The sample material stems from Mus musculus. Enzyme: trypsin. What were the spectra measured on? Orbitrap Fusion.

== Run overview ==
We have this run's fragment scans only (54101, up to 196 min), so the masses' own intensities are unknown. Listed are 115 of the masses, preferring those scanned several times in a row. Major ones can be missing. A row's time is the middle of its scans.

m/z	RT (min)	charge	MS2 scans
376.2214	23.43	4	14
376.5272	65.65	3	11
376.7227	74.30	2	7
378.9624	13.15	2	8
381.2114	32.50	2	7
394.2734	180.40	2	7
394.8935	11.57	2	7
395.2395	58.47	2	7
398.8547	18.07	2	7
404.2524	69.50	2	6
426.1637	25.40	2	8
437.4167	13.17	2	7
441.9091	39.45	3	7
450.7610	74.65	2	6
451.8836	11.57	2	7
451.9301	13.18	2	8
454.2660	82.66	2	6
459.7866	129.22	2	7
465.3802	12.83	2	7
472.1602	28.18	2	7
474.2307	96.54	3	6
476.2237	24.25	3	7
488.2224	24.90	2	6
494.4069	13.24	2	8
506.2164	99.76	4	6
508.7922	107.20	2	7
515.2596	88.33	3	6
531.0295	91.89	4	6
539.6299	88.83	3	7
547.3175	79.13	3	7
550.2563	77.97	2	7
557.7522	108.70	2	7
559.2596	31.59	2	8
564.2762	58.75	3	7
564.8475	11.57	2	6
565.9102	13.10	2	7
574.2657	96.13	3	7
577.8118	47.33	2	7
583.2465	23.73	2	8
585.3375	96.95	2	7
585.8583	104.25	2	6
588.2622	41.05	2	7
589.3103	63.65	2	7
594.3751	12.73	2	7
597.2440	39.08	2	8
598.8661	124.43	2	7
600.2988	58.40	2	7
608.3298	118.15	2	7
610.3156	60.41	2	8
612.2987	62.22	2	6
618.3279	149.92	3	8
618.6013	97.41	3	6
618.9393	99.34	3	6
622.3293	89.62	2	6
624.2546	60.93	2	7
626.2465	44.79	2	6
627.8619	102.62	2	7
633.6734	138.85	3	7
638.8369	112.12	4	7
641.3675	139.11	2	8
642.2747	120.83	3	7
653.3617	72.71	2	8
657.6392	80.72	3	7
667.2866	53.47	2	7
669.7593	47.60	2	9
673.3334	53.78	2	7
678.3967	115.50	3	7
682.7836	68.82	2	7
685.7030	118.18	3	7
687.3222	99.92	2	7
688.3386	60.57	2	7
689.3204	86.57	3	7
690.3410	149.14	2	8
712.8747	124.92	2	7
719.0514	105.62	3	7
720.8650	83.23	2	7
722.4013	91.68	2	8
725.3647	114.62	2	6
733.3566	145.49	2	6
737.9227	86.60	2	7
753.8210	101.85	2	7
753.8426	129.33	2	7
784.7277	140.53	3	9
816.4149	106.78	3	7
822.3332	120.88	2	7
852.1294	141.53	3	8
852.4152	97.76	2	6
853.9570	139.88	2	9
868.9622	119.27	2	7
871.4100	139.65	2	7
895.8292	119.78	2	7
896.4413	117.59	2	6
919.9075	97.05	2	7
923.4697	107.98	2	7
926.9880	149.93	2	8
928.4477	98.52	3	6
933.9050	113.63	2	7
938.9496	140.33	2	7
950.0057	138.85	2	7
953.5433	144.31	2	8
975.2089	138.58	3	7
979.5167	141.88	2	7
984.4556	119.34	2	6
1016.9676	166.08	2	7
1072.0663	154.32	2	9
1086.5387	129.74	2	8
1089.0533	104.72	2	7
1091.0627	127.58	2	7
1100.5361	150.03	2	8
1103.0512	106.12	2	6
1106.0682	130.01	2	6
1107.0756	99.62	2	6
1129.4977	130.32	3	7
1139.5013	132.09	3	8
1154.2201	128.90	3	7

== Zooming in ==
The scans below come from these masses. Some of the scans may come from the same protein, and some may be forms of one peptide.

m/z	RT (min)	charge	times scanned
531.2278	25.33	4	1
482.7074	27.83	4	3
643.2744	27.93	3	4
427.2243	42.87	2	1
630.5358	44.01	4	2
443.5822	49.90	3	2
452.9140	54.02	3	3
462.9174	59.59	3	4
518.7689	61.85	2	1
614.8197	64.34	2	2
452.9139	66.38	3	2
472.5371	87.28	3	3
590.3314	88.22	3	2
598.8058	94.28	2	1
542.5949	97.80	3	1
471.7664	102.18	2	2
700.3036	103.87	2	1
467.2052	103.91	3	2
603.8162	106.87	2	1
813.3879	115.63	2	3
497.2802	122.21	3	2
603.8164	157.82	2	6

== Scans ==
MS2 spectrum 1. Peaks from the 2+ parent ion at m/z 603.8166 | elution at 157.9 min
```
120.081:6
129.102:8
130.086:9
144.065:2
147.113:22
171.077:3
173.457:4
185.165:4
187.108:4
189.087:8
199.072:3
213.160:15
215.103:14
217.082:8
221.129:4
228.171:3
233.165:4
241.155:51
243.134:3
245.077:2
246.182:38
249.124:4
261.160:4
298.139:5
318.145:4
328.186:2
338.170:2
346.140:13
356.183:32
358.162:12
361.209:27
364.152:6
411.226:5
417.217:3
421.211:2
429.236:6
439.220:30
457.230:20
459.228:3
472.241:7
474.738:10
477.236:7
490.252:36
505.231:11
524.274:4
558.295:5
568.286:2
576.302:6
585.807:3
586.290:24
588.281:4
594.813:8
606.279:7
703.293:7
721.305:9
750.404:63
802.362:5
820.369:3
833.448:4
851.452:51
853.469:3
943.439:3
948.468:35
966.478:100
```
Peptide candidates:
  (fo)-LVDTFLEDVK | fairly high
From: Alpha-1-antiproteinase (SERPINA1, P34955, Bos taurus), a common contaminant
What each peak is: 120.081 (imm(F)) | 129.102 (y1-H2O) | 130.086 (y1-NH3) | 147.113 (y1) | 187.108 (int. VD-CO) | 189.087 (int. DT-CO) | 199.072 (int. DT-H2O) | 213.160 (a2) | 215.103 (int. VD) | 217.082 (int. DT) | 221.129 (int. TF-CO) | 228.171 (y2-H2O) | 233.165 (int. FL-CO) | 241.155 (b2) | 243.134 (int. LE) | 245.077 (int. ED) | 246.182 (y2) | 249.124 (int. TF) | 261.160 (int. FL) | 328.186 (a3) | 338.170 (b3-H2O) | 346.140 (int. DTF-H2O) | 356.183 (b3) | 358.162 (int. LED) | 361.209 (y3) | 364.152 (int. DTF) | 429.236 (a4) | 439.220 (b4-H2O) | 457.230 (b4) | 472.241 (y4-H2O) | 474.738 (y8-H2O²⁺) | 477.236 (int. DTFL) | 490.252 (y4) | 505.231 (int. FLED) | 524.274 (y9-H2O²⁺) | 586.290 (b5-H2O) | 594.813 (prec-H2O²⁺) | 750.404 (y6) | 833.448 (y7-H2O) | 851.452 (y7) | 943.439 (b8-H2O) | 948.468 (y8-H2O) | 966.478 (y8)

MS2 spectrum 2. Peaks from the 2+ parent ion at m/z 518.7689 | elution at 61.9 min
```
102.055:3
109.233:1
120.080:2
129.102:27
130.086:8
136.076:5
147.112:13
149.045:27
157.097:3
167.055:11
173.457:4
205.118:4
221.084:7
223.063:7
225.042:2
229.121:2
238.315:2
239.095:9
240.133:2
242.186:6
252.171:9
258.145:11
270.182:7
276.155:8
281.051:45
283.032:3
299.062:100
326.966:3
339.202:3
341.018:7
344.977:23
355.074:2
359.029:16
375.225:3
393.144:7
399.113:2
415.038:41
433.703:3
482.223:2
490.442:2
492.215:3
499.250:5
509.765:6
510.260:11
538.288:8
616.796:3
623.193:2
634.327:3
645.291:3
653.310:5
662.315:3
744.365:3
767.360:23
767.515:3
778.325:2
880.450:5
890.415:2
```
Peptide candidates:
  (fo)-KINDYVEK | fairly high
From: Alpha-1-antiproteinase (SERPINA1, P34955, Bos taurus), a common contaminant
What each peak is: 102.055 (imm(E)) | 129.102 (a1) | 130.086 (y1-NH3) | 136.076 (imm(Y)) | 147.112 (y1) | 157.097 (b1) | 242.186 (a2) | 252.171 (b2-H2O) | 258.145 (y2-H2O) | 270.182 (b2) | 276.155 (y2) | 375.225 (y3) | 393.144 (int. NDY) | 482.223 (b4-NH3) | 499.250 (b4) | 509.765 (prec-H2O²⁺) | 510.260 (prec-NH3²⁺) | 538.288 (y4) | 645.291 (b5-NH3) | 653.310 (y5) | 662.315 (b5) | 744.365 (b6-NH3) | 767.360 (y6) | 880.450 (y7) | 890.415 (b7)

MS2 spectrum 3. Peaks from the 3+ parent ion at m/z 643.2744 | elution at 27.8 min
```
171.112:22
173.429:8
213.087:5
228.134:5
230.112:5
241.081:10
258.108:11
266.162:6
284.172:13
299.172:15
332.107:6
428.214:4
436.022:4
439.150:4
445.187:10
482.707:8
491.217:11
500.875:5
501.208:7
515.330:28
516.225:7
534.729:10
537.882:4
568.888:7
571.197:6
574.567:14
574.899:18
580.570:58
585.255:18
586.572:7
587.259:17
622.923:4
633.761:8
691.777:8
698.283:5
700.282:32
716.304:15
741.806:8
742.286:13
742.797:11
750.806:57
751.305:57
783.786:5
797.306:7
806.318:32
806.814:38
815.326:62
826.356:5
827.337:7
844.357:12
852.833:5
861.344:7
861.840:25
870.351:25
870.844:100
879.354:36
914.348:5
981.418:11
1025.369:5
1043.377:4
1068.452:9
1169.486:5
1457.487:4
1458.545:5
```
Peptide candidates:
  AVQETDDTSHQEAAC(cm)HK | high
From: Alpha-1-antiproteinase (SERPINA1, P34955, Bos taurus), a common contaminant
What each peak is: 171.112 (b2) | 228.134 (int. VQ) | 230.112 (int. QE-CO) | 258.108 (int. QE) | 266.162 (y2-H2O) | 284.172 (y2) | 299.172 (b3) | 332.107 (int. TDD) | 428.214 (b4) | 445.187 (y3) | 482.707 (y8-NH3²⁺) | 491.217 (y8²⁺) | 516.225 (y4) | 534.729 (y9²⁺) | 585.255 (y10²⁺) | 586.572 (y15³⁺) | 587.259 (y5) | 633.761 (y11-H2O²⁺) | 691.777 (y12-NH3²⁺) | 700.282 (y12²⁺) | 716.304 (y6) | 741.806 (y13-H2O²⁺) | 742.286 (b7-NH3) | 750.806 (y13²⁺) | 751.305 (y13²⁺ isotope) | 806.318 (y14-H2O²⁺) | 806.814 (y14-NH3²⁺) | 815.326 (y14²⁺) | 826.356 (y7-H2O) | 827.337 (y7-NH3) | 844.357 (y7) | 870.351 (y15-H2O²⁺) | 870.844 (y15-NH3²⁺) | 879.354 (y15²⁺) | 981.418 (y8) | 1068.452 (y9) | 1169.486 (y10)

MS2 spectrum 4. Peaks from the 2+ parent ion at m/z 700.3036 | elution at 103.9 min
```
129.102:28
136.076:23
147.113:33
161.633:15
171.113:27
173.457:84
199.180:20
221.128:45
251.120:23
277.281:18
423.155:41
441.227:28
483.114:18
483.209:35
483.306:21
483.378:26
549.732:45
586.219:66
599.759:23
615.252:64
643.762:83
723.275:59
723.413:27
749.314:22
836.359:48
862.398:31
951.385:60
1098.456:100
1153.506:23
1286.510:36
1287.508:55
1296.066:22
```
Peptide candidates:
  LGMFDLHYC(cm)DK | high
From: Alpha-1-antiproteinase (SERPINA1, P34955, Bos taurus), a common contaminant
What each peak is: 129.102 (y1-H2O) | 136.076 (imm(Y)) | 147.113 (y1) | 171.113 (b2) | 423.155 (y3) | 549.732 (y8²⁺) | 586.219 (y4) | 615.252 (y9²⁺) | 643.762 (y10²⁺) | 723.275 (y5) | 836.359 (y6) | 951.385 (y7) | 1098.456 (y8) | 1286.510 (y10) | 1287.508 (y10 isotope)

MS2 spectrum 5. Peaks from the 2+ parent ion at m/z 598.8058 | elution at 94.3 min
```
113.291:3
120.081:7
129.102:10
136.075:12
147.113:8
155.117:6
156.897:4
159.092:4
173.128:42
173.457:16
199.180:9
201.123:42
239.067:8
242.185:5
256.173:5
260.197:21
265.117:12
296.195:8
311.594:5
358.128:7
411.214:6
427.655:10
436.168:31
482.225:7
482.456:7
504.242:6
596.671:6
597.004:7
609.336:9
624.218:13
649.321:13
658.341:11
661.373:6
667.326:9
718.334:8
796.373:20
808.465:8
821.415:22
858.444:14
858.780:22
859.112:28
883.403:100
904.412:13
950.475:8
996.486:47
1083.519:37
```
Peptide candidates:
  LSISET(fo)YDLK | fairly high
From: Alpha-1-antiproteinase (SERPINA1, P34955, Bos taurus), a common contaminant
What each peak is: 129.102 (y1-H2O) | 136.075 (imm(Y)) | 147.113 (y1) | 173.128 (a2) | 201.123 (b2) | 242.185 (y2-H2O) | 260.197 (y2) | 296.195 (b3-H2O) | 649.321 (y5-H2O) | 667.326 (y5) | 796.373 (y6) | 883.403 (y7) | 996.486 (y8) | 1083.519 (y9)

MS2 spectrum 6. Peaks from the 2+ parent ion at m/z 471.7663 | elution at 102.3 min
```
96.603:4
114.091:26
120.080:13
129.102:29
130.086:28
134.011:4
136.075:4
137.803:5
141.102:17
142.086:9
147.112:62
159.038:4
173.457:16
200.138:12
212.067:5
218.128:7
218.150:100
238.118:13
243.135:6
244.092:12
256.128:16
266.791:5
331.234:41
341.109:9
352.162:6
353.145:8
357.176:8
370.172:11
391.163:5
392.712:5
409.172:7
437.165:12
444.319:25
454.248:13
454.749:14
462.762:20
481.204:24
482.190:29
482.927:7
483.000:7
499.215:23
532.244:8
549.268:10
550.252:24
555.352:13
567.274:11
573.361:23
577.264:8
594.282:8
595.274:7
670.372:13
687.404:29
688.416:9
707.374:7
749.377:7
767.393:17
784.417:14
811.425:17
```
Peptide candidates:
  (fo)-LNNELLAK | fairly high
From: Alpha-1-antiproteinase (SERPINA1, P34955, Bos taurus), a common contaminant
What each peak is: 114.091 (a1) | 129.102 (y1-H2O) | 130.086 (y1-NH3) | 142.086 (b1) | 147.112 (y1) | 200.138 (y2-H2O) | 218.150 (y2) | 238.118 (b2-H2O) | 243.135 (int. EL) | 244.092 (int. NE) | 256.128 (b2) | 331.234 (y3) | 352.162 (b3-H2O) | 353.145 (b3-NH3) | 357.176 (int. NEL) | 370.172 (b3) | 392.712 (y7-NH3²⁺) | 444.319 (y4) | 462.762 (prec-H2O²⁺) | 481.204 (b4-H2O) | 482.190 (b4-NH3) | 499.215 (b4) | 555.352 (y5-H2O) | 573.361 (y5) | 594.282 (b5-H2O) | 595.274 (b5-NH3) | 670.372 (y6-NH3) | 687.404 (y6) | 707.374 (b6-H2O) | 784.417 (y7-NH3)

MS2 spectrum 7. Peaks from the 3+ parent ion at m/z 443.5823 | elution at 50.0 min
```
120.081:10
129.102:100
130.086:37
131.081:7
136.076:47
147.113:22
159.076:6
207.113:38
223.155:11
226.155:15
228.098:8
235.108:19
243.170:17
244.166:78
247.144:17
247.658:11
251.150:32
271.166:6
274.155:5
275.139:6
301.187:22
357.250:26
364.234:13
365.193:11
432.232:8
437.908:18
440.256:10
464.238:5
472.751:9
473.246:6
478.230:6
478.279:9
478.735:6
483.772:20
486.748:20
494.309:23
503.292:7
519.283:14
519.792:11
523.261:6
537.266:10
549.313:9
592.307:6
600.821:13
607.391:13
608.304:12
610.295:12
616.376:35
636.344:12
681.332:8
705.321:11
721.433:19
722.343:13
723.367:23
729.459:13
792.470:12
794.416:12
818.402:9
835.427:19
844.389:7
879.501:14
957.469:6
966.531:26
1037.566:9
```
Peptide candidates:
  KYASSANLHLPK | high
From: Alpha-1-antiproteinase (SERPINA1, P34955, Bos taurus), a common contaminant
What each peak is: 129.102 (y1-H2O) | 130.086 (y1-NH3) | 131.081 (int. AS-CO) | 136.076 (imm(Y)) | 147.113 (y1) | 159.076 (int. AS) | 207.113 (int. YA-CO) | 223.155 (int. LH-CO) | 226.155 (y2-H2O) | 235.108 (int. YA) | 244.166 (y2) | 247.658 (y4²⁺) | 251.150 (int. LH) | 274.155 (b2-H2O) | 275.139 (b2-NH3) | 357.250 (y3) | 364.234 (int. LHL) | 365.193 (int. NLH) | 437.908 (prec-NH3³⁺) | 440.256 (y8²⁺) | 478.230 (b9-NH3²⁺) | 478.279 (int. NLHL) | 478.735 (b9-NH3²⁺ isotope) | 483.772 (y9²⁺) | 486.748 (b9²⁺) | 494.309 (y4) | 519.283 (y10²⁺) | 537.266 (b5) | 592.307 (y11-NH3²⁺) | 600.821 (y11²⁺) | 607.391 (y5) | 608.304 (b6) | 705.321 (b7-NH3) | 721.433 (y6) | 722.343 (b7) | 792.470 (y7) | 818.402 (b8-NH3) | 835.427 (b8) | 879.501 (y8) | 966.531 (y9) | 1037.566 (y10)

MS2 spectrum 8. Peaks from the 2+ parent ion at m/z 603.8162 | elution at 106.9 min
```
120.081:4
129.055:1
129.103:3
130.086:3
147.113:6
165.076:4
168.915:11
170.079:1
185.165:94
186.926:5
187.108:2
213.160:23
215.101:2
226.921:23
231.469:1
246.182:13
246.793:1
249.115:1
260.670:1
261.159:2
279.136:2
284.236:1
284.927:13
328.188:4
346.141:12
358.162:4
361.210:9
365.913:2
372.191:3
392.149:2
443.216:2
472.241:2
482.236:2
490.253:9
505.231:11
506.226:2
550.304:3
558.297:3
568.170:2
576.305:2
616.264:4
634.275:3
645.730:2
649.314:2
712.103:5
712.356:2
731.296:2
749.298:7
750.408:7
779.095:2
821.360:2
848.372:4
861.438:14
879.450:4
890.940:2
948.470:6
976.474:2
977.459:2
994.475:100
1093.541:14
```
The same precursor as scan 1, but 51 min earlier. A modification may sit on another residue here, which would move the fragments between the two sites. Shared peaks include scan 1's y1, y2, y3, y4 and y6.
Peptide candidates:
  LVDT(fo)FLEDVK | fairly high
From: Alpha-1-antiproteinase (SERPINA1, P34955, Bos taurus), a common contaminant
What each peak is: 120.081 (imm(F)) | 129.103 (y1-H2O) | 130.086 (y1-NH3) | 147.113 (y1) | 185.165 (a2) | 187.108 (int. VD-CO) | 213.160 (b2) | 215.101 (int. VD) | 246.182 (y2) | 261.159 (int. FL) | 328.188 (b3) | 358.162 (int. LED) | 361.210 (y3) | 392.149 (int. DT(fo)F) | 472.241 (y4-H2O) | 490.253 (y4) | 505.231 (int. DT(fo)FL) | 750.408 (y6) | 861.438 (y7-H2O) | 879.450 (y7) | 976.474 (y8-H2O) | 977.459 (y8-NH3) | 994.475 (y8) | 1093.541 (y9)

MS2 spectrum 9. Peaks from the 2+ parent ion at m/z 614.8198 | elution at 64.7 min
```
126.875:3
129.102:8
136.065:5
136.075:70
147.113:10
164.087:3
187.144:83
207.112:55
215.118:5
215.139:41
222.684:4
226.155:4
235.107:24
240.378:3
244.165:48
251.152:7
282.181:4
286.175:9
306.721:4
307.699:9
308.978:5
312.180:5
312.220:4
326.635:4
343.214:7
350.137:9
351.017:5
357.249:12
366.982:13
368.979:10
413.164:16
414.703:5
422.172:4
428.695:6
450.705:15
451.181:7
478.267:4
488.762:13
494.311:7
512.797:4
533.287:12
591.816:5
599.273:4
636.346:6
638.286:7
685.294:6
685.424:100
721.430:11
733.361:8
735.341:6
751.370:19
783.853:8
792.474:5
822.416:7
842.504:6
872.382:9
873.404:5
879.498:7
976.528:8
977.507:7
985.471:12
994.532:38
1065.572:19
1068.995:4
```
Compared with scan 7, the neutral mass is about 100.10 Da lighter. Shared peaks include scan 7's y1, y2, y3, y4, y6, y7 and y8. Shifted by that mass: scan 7's b8 to 735.341 (b7 here).
Peptide candidates:
  YAS(fo)SANLHLPK | fairly high
From: Alpha-1-antiproteinase (SERPINA1, P34955, Bos taurus), a common contaminant
What each peak is: 129.102 (y1-H2O) | 136.075 (imm(Y)) | 147.113 (y1) | 207.112 (a2) | 226.155 (y2-H2O) | 235.107 (b2) | 244.165 (y2) | 251.152 (int. LH) | 350.137 (b3) | 357.249 (y3) | 488.762 (y9-H2O²⁺) | 494.311 (y4) | 533.287 (y10²⁺) | 721.430 (y6) | 735.341 (b7) | 792.474 (y7) | 872.382 (b8) | 879.498 (y8) | 976.528 (y9-H2O) | 977.507 (y9-NH3) | 985.471 (b9) | 994.532 (y9) | 1065.572 (y10)

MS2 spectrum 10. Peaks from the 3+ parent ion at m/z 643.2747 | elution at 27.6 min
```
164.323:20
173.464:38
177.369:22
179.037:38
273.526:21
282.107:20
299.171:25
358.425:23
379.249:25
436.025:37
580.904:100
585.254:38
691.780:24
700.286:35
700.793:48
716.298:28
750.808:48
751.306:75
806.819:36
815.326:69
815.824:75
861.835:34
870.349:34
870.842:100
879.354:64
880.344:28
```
Same precursor as scan 3 and at about the same time. Recurring here: scan 3's b3, y6, y10²⁺, y12²⁺, y13²⁺, y14²⁺ and y15²⁺.
Peptide candidates:
  AVQETDDTSHQEAAC(cm)HK | fairly high
From: Alpha-1-antiproteinase (SERPINA1, P34955, Bos taurus), a common contaminant
What each peak is: 299.171 (b3) | 585.254 (y10²⁺) | 700.286 (y12²⁺) | 700.793 (y12²⁺ isotope) | 716.298 (y6) | 750.808 (y13²⁺) | 751.306 (y13²⁺ isotope) | 806.819 (y14-NH3²⁺) | 815.326 (y14²⁺) | 815.824 (y14²⁺ isotope) | 870.349 (y15-H2O²⁺) | 870.842 (y15-NH3²⁺) | 879.354 (y15²⁺)

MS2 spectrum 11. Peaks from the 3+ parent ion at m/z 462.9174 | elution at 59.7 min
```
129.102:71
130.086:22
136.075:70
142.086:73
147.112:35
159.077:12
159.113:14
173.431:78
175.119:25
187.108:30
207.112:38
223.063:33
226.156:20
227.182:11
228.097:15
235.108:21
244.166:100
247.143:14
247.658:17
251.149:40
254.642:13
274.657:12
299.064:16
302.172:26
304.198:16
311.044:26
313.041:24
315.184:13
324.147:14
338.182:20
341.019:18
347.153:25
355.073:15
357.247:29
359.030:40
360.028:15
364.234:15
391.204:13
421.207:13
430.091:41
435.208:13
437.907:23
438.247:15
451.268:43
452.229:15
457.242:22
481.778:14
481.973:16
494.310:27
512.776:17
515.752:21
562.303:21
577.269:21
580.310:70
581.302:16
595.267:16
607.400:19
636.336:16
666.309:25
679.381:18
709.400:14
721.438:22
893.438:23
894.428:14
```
Compared with scan 7, this peptide measures about 58.01 Da heavier. The peaks in common include scan 7's y1, y2, y3, y4, y4²⁺, y5 and y6. Moved by the same mass, divided by the ion's charge: that scan's b5 to 595.267, b6 to 666.309, b8 to 893.438, b9²⁺ to 515.752.
Peptide candidates:
  K(cm)YASSANLHLPK | medium
From: Alpha-1-antiproteinase (SERPINA1, P34955, Bos taurus), a common contaminant, if the peptide is right
What each peak is: 129.102 (y1-H2O) | 130.086 (y1-NH3) | 136.075 (imm(Y)) | 147.112 (y1) | 159.113 (a1) | 226.156 (y2-H2O) | 244.166 (y2) | 247.658 (y4²⁺) | 304.198 (y5²⁺) | 357.247 (y3) | 364.234 (int. LHL) | 421.207 (b3) | 457.242 (prec-NH3³⁺) | 494.310 (y4) | 515.752 (b9²⁺) | 577.269 (b5-H2O) | 595.267 (b5) | 607.400 (y5) | 666.309 (b6) | 721.438 (y6) | 893.438 (b8)

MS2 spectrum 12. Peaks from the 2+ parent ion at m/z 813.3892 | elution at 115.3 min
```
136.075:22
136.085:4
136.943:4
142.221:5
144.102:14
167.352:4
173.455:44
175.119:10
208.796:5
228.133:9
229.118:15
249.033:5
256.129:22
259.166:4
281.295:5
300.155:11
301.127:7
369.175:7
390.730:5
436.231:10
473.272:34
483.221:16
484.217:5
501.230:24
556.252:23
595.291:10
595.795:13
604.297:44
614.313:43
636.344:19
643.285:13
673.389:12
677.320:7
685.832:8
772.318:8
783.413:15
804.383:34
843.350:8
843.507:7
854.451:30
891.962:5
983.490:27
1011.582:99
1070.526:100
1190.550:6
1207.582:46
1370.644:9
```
Peptide candidates:
  (fo)-NLYHSEAFSINFR | fairly high
From: Alpha-1-antiproteinase (SERPINA1, P34955, Bos taurus), a common contaminant
What each peak is: 136.075 (imm(Y)) | 175.119 (y1) | 228.133 (a2) | 256.129 (b2) | 301.127 (int. YH) | 436.231 (y3) | 556.252 (b4) | 595.291 (y10-H2O²⁺) | 595.795 (y10-H2O²⁺ isotope) | 604.297 (y10²⁺) | 636.344 (y5) | 643.285 (b5) | 677.320 (y11-NH3²⁺) | 685.832 (y11²⁺) | 772.318 (b6) | 783.413 (y6) | 804.383 (prec-H2O²⁺) | 854.451 (y7) | 983.490 (y8) | 1070.526 (y9) | 1190.550 (b10) | 1207.582 (y10) | 1370.644 (y11)

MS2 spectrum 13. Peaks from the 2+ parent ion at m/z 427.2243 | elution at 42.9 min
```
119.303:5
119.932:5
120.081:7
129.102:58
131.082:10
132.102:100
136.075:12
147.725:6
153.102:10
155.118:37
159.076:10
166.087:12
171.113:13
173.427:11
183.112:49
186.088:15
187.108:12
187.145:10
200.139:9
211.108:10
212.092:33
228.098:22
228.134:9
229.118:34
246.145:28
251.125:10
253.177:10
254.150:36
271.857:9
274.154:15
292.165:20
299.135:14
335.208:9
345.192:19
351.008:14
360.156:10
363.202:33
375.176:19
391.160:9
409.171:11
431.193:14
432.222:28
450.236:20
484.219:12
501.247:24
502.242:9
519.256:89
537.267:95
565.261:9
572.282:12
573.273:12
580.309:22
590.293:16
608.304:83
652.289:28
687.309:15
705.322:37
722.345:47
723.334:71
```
Relative to scan 7, the neutral mass is about 475.29 Da lighter. The peaks in common include that scan's b5, b6 and b7. Shifted by that mass: that scan's y5 to 132.102 (y1 here), y6 to 246.145 (y2 here).
Peptide candidates:
  KYASSANL | high
From: Alpha-1-antiproteinase (SERPINA1, P34955, Bos taurus), a common contaminant
What each peak is: 131.082 (int. AS-CO) | 132.102 (y1) | 136.075 (imm(Y)) | 159.076 (int. AS) | 186.088 (int. AN) | 228.134 (y2-H2O) | 229.118 (y2-NH3) | 246.145 (y2) | 274.154 (b2-H2O) | 292.165 (b2) | 335.208 (a3) | 345.192 (b3-H2O) | 363.202 (b3) | 409.171 (int. YASS) | 432.222 (b4-H2O) | 450.236 (b4) | 519.256 (b5-H2O) | 537.267 (b5) | 580.309 (a6) | 590.293 (b6-H2O) | 608.304 (b6) | 705.322 (b7-NH3) | 722.345 (b7)

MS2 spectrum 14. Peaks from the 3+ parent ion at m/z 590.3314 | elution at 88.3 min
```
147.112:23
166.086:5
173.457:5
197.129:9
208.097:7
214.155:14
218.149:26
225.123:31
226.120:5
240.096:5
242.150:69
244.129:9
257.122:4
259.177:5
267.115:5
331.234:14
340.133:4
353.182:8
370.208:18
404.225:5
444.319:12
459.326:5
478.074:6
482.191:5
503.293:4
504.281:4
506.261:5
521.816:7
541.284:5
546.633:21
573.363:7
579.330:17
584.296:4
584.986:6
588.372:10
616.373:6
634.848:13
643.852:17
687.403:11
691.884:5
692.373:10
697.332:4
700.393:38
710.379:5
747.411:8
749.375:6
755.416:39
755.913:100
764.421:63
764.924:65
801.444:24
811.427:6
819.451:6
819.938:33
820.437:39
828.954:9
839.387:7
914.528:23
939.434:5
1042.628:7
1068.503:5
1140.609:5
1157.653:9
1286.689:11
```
Relative to scan 6, the neutral mass is about 826.45 Da heavier. The peaks in common include scan 6's y1, y2, y3, y4, y5 and y6.
Peptide candidates:
  LQQLEDKLNNELLAK | high
From: Alpha-1-antiproteinase (SERPINA1, P34955, Bos taurus), a common contaminant
What each peak is: 147.112 (y1) | 214.155 (a2) | 218.149 (y2) | 225.123 (b2-NH3) | 242.150 (b2) | 244.129 (int. DK) | 331.234 (y3) | 353.182 (b3-NH3) | 370.208 (b3) | 444.319 (y4) | 521.816 (y9²⁺) | 573.363 (y5) | 579.330 (y10²⁺) | 634.848 (y11-H2O²⁺) | 643.852 (y11²⁺) | 687.403 (y6) | 691.884 (y12-NH3²⁺) | 700.393 (y12²⁺) | 755.416 (y13-H2O²⁺) | 755.913 (y13-NH3²⁺) | 764.421 (y13²⁺) | 764.924 (y13²⁺ isotope) | 801.444 (y7) | 819.451 (y14-H2O²⁺) | 819.938 (y14-NH3²⁺) | 820.437 (y14-NH3²⁺ isotope) | 914.528 (y8) | 1042.628 (y9) | 1157.653 (y10) | 1286.689 (y11)

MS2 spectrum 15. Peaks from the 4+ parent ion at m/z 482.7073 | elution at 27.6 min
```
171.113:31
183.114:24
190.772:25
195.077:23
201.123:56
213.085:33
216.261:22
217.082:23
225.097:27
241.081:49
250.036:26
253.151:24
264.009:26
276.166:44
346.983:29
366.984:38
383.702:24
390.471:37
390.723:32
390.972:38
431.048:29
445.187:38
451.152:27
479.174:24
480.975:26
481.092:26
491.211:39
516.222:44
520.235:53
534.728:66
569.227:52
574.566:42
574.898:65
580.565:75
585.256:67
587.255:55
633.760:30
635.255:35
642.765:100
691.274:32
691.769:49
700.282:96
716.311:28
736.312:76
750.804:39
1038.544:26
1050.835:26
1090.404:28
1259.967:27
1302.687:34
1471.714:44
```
The same neutral mass as scan 3, in a different charge state and at about the same time. Shared peaks include scan 3's y4, y5, y6, y8²⁺, y9²⁺, y10²⁺, y12²⁺ and y13²⁺.
Peptide candidates:
  AVQETDDTSHQEAAC(cm)HK | high
From: Alpha-1-antiproteinase (SERPINA1, P34955, Bos taurus), a common contaminant
What each peak is: 171.113 (b2) | 445.187 (y3) | 491.211 (y8²⁺) | 516.222 (y4) | 534.728 (y9²⁺) | 585.256 (y10²⁺) | 587.255 (y5) | 633.760 (y11-H2O²⁺) | 642.765 (y11²⁺) | 691.274 (y12-H2O²⁺) | 691.769 (y12-NH3²⁺) | 700.282 (y12²⁺) | 716.311 (y6) | 750.804 (y13²⁺)

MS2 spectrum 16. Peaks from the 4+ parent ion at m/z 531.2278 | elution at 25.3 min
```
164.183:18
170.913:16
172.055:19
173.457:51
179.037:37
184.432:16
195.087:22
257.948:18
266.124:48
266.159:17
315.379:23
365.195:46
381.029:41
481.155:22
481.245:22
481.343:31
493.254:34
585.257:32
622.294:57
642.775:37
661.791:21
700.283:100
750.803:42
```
Compared with scan 10, the neutral mass is about 194.08 Da heavier. Shared peaks include scan 10's y10²⁺, y12²⁺ and y13²⁺. Moved by the same mass: scan 10's b3 to 493.254 (b5 here).
Peptide candidates:
  GHAVQETDDTSHQEAAC(cm)HK | fairly high
From: Alpha-1-antiproteinase (SERPINA1, P34955, Bos taurus), a common contaminant
What each peak is: 195.087 (b2) | 266.124 (b3) | 365.195 (b4) | 493.254 (b5) | 585.257 (y10²⁺) | 622.294 (b6) | 642.775 (y11²⁺) | 700.283 (y12²⁺) | 750.803 (y13²⁺)

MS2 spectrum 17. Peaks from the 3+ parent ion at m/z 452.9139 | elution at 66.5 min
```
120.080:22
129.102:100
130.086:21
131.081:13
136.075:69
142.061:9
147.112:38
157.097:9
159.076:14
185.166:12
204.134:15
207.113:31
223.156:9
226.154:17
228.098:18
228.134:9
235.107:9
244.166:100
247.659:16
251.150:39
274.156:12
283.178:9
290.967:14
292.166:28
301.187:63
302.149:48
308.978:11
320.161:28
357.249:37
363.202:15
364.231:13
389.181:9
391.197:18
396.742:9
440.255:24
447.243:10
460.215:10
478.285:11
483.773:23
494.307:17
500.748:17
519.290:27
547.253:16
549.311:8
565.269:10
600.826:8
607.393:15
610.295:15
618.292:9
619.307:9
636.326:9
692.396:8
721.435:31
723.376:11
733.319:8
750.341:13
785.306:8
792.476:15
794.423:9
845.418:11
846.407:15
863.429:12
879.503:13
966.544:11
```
Relative to scan 7, this peptide measures about 27.99 Da heavier. The peaks in common include that scan's y6, y7, y8, y8²⁺, y9, y9²⁺, y10²⁺ and y11²⁺. Shifted by that mass, divided by the ion's charge: that scan's b5 to 565.269, b7 to 750.341, b8 to 863.429, b9²⁺ to 500.748.
Peptide candidates:
  (fo)-KYASSANLHLPK | fairly high
From: Alpha-1-antiproteinase (SERPINA1, P34955, Bos taurus), a common contaminant
What each peak is: 129.102 (a1) | 130.086 (y1-NH3) | 131.081 (int. AS-CO) | 136.075 (imm(Y)) | 147.112 (y1) | 157.097 (b1) | 159.076 (int. AS) | 207.113 (int. YA-CO) | 223.156 (int. LH-CO) | 226.154 (y2-H2O) | 228.134 (int. NL) | 235.107 (int. YA) | 244.166 (y2) | 247.659 (y4²⁺) | 251.150 (int. LH) | 292.166 (a2) | 302.149 (b2-H2O) | 320.161 (b2) | 357.249 (y3) | 363.202 (a3) | 391.197 (b3) | 396.742 (y7²⁺) | 440.255 (y8²⁺) | 447.243 (prec-NH3³⁺) | 460.215 (b4-H2O) | 483.773 (y9²⁺) | 494.307 (y4) | 500.748 (b9²⁺) | 519.290 (y10²⁺) | 547.253 (b5-H2O) | 565.269 (b5) | 600.826 (y11²⁺) | 607.393 (y5) | 618.292 (b6-H2O) | 721.435 (y6) | 733.319 (b7-NH3) | 750.341 (b7) | 792.476 (y7) | 845.418 (b8-H2O) | 846.407 (b8-NH3) | 863.429 (b8) | 879.503 (y8) | 966.544 (y9)

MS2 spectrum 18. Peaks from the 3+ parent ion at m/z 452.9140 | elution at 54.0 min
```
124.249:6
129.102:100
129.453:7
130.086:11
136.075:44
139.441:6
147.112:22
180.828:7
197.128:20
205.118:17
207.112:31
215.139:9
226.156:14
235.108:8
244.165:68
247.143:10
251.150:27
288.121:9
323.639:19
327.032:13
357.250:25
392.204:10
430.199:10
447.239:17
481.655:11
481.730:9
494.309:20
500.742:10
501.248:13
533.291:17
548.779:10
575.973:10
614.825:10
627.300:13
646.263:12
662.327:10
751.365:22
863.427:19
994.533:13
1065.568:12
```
Peptide candidates:
  KYASS(fo)ANLHLPK | low
  KYAS(fo)SANLHLPK | low
The peaks do not settle the modification site.
From: Alpha-1-antiproteinase (SERPINA1, P34955, Bos taurus), a common contaminant
What each peak is under the best match: 129.102 (y1-H2O) | 130.086 (y1-NH3) | 136.075 (imm(Y)) | 147.112 (y1) | 207.112 (int. YA-CO) | 226.156 (y2-H2O) | 235.108 (int. YA) | 244.165 (y2) | 251.150 (int. LH) | 357.250 (y3) | 447.239 (prec-NH3³⁺) | 494.309 (y4) | 500.742 (b9²⁺) | 533.291 (y10²⁺) | 548.779 (b10-NH3²⁺) | 614.825 (y11²⁺) | 863.427 (b8) | 994.533 (y9) | 1065.568 (y10)

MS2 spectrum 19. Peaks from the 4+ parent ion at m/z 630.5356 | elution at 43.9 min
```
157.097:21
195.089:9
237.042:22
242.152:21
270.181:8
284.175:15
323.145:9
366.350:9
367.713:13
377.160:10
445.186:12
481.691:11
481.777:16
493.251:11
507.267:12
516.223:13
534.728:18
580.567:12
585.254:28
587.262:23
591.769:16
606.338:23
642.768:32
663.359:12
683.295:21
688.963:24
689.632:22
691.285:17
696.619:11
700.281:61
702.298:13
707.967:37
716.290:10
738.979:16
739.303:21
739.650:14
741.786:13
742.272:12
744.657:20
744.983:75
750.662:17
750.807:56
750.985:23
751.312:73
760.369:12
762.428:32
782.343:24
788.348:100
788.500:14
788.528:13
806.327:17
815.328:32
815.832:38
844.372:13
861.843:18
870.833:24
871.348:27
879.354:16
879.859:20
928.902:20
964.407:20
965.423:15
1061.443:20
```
Relative to scan 16, the neutral mass is about 397.23 Da heavier. The peaks in common include scan 16's y10²⁺, y11²⁺, y12²⁺ and y13²⁺. Shifted by that mass: that scan's b3 to 663.359 (b7 here), b4 to 762.428 (b8 here).
Peptide candidates:
  GVLQGHAVQETDDTSHQEAAC(cm)HK | high
From: Alpha-1-antiproteinase (SERPINA1, P34955, Bos taurus), a common contaminant
What each peak is: 157.097 (b2) | 195.089 (int. GH) | 242.152 (int. LQ) | 270.181 (b3) | 284.175 (y2) | 323.145 (int. QGH) | 445.186 (y3) | 516.223 (y4) | 534.728 (y9²⁺) | 585.254 (y10²⁺) | 587.262 (y5) | 642.768 (y11²⁺) | 663.359 (b7) | 688.963 (y18³⁺) | 691.285 (y12-H2O²⁺) | 700.281 (y12²⁺) | 707.967 (y19³⁺) | 750.662 (y20³⁺) | 750.807 (y13²⁺) | 751.312 (y13²⁺ isotope) | 762.428 (b8) | 788.348 (y21³⁺) | 806.327 (y14-H2O²⁺) | 815.328 (y14²⁺) | 815.832 (y14²⁺ isotope) | 844.372 (y7) | 870.833 (y15-NH3²⁺) | 879.354 (y15²⁺) | 879.859 (y15²⁺ isotope) | 928.902 (y16²⁺) | 964.407 (y17²⁺) | 1061.443 (y19²⁺)

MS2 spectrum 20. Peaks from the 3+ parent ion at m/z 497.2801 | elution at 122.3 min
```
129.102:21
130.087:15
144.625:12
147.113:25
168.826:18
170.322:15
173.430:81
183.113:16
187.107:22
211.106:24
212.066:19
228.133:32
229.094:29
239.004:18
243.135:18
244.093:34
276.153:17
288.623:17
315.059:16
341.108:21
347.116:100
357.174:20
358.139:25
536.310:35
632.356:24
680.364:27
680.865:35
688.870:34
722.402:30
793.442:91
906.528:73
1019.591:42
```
Peptide candidates:
  LNNELLAK(cm)FLEK | medium
From: Alpha-1-antiproteinase (SERPINA1, P34955, Bos taurus), a common contaminant, if the peptide is right
What each peak is: 129.102 (y1-H2O) | 130.087 (y1-NH3) | 147.113 (y1) | 211.106 (b2-NH3) | 228.133 (b2) | 229.094 (int. NN) | 244.093 (int. NE) | 276.153 (y2) | 357.174 (int. NEL) | 536.310 (y4) | 680.364 (b6-NH3) | 688.870 (y11²⁺) | 722.402 (y5) | 793.442 (y6) | 906.528 (y7)

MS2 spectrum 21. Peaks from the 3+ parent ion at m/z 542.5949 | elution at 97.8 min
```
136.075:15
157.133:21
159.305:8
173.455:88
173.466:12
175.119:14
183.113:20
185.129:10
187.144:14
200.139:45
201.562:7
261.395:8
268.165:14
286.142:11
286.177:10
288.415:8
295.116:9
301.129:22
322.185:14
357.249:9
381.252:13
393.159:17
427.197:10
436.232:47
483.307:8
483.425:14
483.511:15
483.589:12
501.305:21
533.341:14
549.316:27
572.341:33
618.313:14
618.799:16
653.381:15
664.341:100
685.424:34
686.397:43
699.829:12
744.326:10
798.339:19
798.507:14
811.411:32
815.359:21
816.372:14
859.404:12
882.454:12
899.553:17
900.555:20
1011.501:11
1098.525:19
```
Peptide candidates:
  NLYHSEAFS(fo)INFR | fairly high
From: Alpha-1-antiproteinase (SERPINA1, P34955, Bos taurus), a common contaminant
What each peak is: 136.075 (imm(Y)) | 175.119 (y1) | 200.139 (a2) | 322.185 (y2) | 436.232 (y3) | 549.316 (y4) | 664.341 (y5) | 699.829 (y11²⁺) | 744.326 (b6) | 798.339 (b7-NH3) | 811.411 (y6) | 815.359 (b7) | 882.454 (y7) | 1011.501 (y8) | 1098.525 (y9)

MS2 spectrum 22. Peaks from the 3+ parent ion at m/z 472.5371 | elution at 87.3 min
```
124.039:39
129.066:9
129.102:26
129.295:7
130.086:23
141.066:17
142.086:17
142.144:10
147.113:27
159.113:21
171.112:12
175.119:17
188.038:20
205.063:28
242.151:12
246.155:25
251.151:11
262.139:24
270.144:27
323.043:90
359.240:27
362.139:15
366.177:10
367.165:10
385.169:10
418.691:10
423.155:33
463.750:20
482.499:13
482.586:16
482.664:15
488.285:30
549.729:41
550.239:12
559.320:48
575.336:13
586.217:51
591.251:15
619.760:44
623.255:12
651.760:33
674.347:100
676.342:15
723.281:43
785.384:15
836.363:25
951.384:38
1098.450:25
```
Relative to scan 4, this peptide measures about 16.00 Da heavier. Shared peaks include that scan's y1, y3, y4, y5, y6, y7, y8 and y8²⁺. Shifted by that mass, divided by the ion's charge: that scan's y9²⁺ to 623.255, y10²⁺ to 651.760.
Peptide candidates:
  LGM(ox)FDLHYC(cm)DK | high
From: Alpha-1-antiproteinase (SERPINA1, P34955, Bos taurus), a common contaminant
What each peak is: 129.102 (y1-H2O) | 130.086 (y1-NH3) | 147.113 (y1) | 171.112 (b2) | 262.139 (y2) | 362.139 (y5²⁺) | 366.177 (int. DLH) | 418.691 (y6²⁺) | 423.155 (y3) | 549.729 (y8²⁺) | 586.217 (y4) | 591.251 (y9-CH4SO²⁺) | 619.760 (y10-CH4SO²⁺) | 623.255 (y9²⁺) | 651.760 (y10²⁺) | 723.281 (y5) | 836.363 (y6) | 951.384 (y7) | 1098.450 (y8)

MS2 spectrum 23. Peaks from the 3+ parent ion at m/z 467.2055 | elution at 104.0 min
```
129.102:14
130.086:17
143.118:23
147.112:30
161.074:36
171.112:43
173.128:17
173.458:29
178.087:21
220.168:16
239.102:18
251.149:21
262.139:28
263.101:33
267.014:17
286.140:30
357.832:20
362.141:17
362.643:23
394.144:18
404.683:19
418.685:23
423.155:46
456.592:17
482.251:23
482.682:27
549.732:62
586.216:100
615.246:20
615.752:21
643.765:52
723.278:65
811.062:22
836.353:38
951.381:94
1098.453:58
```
The same neutral mass as scan 4, in a different charge state and at about the same time. Shared peaks include scan 4's y4, y5, y6, y7, y8, y8²⁺, y9²⁺ and y10²⁺.
Peptide candidates:
  LGMFDLHYC(cm)DK | high
From: Alpha-1-antiproteinase (SERPINA1, P34955, Bos taurus), a common contaminant
What each peak is: 129.102 (y1-H2O) | 130.086 (y1-NH3) | 143.118 (a2) | 147.112 (y1) | 171.112 (b2) | 251.149 (int. LH) | 262.139 (y2) | 263.101 (int. FD) | 362.141 (y5²⁺) | 394.144 (int. MFD) | 418.685 (y6²⁺) | 423.155 (y3) | 549.732 (y8²⁺) | 586.216 (y4) | 615.246 (y9²⁺) | 615.752 (y9²⁺ isotope) | 643.765 (y10²⁺) | 723.278 (y5) | 836.353 (y6) | 951.381 (y7) | 1098.453 (y8)

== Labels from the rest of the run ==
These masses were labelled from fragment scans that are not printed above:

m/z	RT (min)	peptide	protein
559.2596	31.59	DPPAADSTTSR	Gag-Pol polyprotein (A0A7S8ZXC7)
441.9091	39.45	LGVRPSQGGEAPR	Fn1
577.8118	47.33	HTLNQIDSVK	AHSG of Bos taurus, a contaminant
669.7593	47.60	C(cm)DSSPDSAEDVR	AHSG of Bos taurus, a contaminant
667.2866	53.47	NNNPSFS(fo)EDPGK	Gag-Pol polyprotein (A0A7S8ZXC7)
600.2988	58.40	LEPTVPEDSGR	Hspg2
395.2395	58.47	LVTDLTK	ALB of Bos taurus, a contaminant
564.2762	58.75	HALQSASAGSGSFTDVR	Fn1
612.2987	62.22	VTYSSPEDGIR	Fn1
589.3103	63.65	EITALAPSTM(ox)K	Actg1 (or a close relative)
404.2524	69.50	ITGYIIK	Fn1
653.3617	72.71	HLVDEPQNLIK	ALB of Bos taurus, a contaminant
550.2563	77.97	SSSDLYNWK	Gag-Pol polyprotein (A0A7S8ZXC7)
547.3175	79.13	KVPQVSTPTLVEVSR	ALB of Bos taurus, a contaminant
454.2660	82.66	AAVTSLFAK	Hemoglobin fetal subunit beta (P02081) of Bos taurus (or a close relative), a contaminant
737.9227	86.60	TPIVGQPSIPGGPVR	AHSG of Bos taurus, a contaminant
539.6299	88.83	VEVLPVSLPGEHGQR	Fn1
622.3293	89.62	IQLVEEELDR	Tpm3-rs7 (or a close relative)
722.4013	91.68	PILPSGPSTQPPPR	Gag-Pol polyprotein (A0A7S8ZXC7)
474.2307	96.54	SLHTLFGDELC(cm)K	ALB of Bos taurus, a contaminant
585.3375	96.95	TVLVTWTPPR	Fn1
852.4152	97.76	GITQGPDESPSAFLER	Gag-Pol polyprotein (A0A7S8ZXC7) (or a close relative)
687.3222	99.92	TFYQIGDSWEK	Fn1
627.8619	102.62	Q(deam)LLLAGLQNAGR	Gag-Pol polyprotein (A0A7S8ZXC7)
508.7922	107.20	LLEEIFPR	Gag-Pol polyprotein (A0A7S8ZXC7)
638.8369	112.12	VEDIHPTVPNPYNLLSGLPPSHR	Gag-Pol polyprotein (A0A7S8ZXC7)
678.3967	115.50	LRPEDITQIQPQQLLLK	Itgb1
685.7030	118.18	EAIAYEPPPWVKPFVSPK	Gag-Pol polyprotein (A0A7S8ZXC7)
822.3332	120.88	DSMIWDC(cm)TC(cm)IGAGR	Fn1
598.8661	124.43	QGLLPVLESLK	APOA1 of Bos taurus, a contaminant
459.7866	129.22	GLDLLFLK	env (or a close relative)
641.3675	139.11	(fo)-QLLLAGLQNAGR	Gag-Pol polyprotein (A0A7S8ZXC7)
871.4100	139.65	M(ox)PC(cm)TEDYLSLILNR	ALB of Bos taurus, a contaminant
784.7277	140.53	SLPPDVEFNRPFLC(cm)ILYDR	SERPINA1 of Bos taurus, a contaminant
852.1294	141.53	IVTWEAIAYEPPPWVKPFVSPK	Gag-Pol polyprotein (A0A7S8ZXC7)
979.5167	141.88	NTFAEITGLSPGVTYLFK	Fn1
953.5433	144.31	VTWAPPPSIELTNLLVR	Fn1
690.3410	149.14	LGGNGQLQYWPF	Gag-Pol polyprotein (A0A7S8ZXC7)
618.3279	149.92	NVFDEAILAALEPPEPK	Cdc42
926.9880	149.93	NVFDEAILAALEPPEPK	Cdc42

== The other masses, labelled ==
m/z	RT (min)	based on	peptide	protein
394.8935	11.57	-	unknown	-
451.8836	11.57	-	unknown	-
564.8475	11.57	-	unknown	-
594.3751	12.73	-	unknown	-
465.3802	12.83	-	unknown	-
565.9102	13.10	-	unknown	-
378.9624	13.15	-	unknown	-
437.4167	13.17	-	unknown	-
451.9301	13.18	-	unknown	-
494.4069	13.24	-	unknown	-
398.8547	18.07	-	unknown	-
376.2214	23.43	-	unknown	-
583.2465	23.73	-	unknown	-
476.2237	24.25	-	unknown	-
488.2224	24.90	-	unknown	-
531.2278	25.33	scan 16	GHAVQETDDTSHQEAAC(cm)HK	SERPINA1 of Bos taurus, a contaminant
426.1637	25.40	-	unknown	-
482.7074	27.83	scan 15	AVQETDDTSHQEAAC(cm)HK	SERPINA1 of Bos taurus, a contaminant
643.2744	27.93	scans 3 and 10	AVQETDDTSHQEAAC(cm)HK	SERPINA1 of Bos taurus, a contaminant
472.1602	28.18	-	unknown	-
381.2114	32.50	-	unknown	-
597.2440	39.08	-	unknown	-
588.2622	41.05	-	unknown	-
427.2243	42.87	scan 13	KYASSANL	SERPINA1 of Bos taurus, a contaminant
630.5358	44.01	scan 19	GVLQGHAVQETDDTSHQEAAC(cm)HK	SERPINA1 of Bos taurus, a contaminant
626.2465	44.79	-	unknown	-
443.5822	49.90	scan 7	KYASSANLHLPK	SERPINA1 of Bos taurus, a contaminant
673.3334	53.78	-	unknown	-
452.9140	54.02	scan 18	KYASS(fo)ANLHLPK (site uncertain)	SERPINA1 of Bos taurus, a contaminant
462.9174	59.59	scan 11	K(cm)YASSANLHLPK (uncertain)	SERPINA1 of Bos taurus, a contaminant, if the peptide is right
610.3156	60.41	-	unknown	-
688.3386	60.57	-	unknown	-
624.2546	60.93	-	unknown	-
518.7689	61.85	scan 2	(fo)-KINDYVEK	SERPINA1 of Bos taurus, a contaminant
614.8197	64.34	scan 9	YAS(fo)SANLHLPK	SERPINA1 of Bos taurus, a contaminant
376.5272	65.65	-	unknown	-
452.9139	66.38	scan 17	(fo)-KYASSANLHLPK	SERPINA1 of Bos taurus, a contaminant
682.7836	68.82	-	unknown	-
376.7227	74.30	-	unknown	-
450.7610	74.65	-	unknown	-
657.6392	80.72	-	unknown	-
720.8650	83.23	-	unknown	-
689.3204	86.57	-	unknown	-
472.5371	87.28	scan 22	LGM(ox)FDLHYC(cm)DK	SERPINA1 of Bos taurus, a contaminant
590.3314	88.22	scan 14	LQQLEDKLNNELLAK	SERPINA1 of Bos taurus, a contaminant
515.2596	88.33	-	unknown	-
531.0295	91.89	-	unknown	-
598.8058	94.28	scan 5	LSISET(fo)YDLK	SERPINA1 of Bos taurus, a contaminant
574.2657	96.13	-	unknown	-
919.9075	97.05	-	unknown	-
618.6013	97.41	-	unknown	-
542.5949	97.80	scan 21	NLYHSEAFS(fo)INFR	SERPINA1 of Bos taurus, a contaminant
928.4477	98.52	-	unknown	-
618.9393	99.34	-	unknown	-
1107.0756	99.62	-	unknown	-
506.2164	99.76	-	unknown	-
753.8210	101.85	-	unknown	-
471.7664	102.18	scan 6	(fo)-LNNELLAK	SERPINA1 of Bos taurus, a contaminant
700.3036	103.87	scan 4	LGMFDLHYC(cm)DK	SERPINA1 of Bos taurus, a contaminant
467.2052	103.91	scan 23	LGMFDLHYC(cm)DK	SERPINA1 of Bos taurus, a contaminant
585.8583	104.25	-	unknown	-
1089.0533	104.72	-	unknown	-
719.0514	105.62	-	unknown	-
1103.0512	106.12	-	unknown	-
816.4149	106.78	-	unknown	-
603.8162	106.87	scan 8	LVDT(fo)FLEDVK	SERPINA1 of Bos taurus, a contaminant
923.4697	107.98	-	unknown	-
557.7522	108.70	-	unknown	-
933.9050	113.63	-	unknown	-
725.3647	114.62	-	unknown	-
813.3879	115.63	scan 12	(fo)-NLYHSEAFSINFR	SERPINA1 of Bos taurus, a contaminant
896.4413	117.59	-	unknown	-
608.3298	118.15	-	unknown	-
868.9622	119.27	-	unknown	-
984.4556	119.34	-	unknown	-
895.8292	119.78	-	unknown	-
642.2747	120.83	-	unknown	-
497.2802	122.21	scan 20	LNNELLAK(cm)FLEK (uncertain)	SERPINA1 of Bos taurus, a contaminant, if the peptide is right
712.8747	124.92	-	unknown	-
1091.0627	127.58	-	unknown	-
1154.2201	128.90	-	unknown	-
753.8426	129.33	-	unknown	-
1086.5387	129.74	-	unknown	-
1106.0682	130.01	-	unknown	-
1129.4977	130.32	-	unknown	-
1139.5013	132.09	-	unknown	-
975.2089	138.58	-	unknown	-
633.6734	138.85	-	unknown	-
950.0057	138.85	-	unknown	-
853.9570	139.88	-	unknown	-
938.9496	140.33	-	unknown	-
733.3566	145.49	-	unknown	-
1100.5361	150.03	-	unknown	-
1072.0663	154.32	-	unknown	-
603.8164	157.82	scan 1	(fo)-LVDTFLEDVK	SERPINA1 of Bos taurus, a contaminant
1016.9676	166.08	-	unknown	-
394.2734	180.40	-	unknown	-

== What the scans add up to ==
- Scans 1, 2, 3, 4, 5, 6, 7, 8, 9, 10, 12, 13, 14, 15, 16, 17, 18, 19, 21, 22 and 23: 13 peptides of Alpha-1-antiproteinase (SERPINA1, P34955, Bos taurus), a common contaminant. These scans cover residues 25-47, 148-170, 178-185, 246-256, 282-296 and 301-322 of its 416 residues. Scans 11 and 20 may belong here too.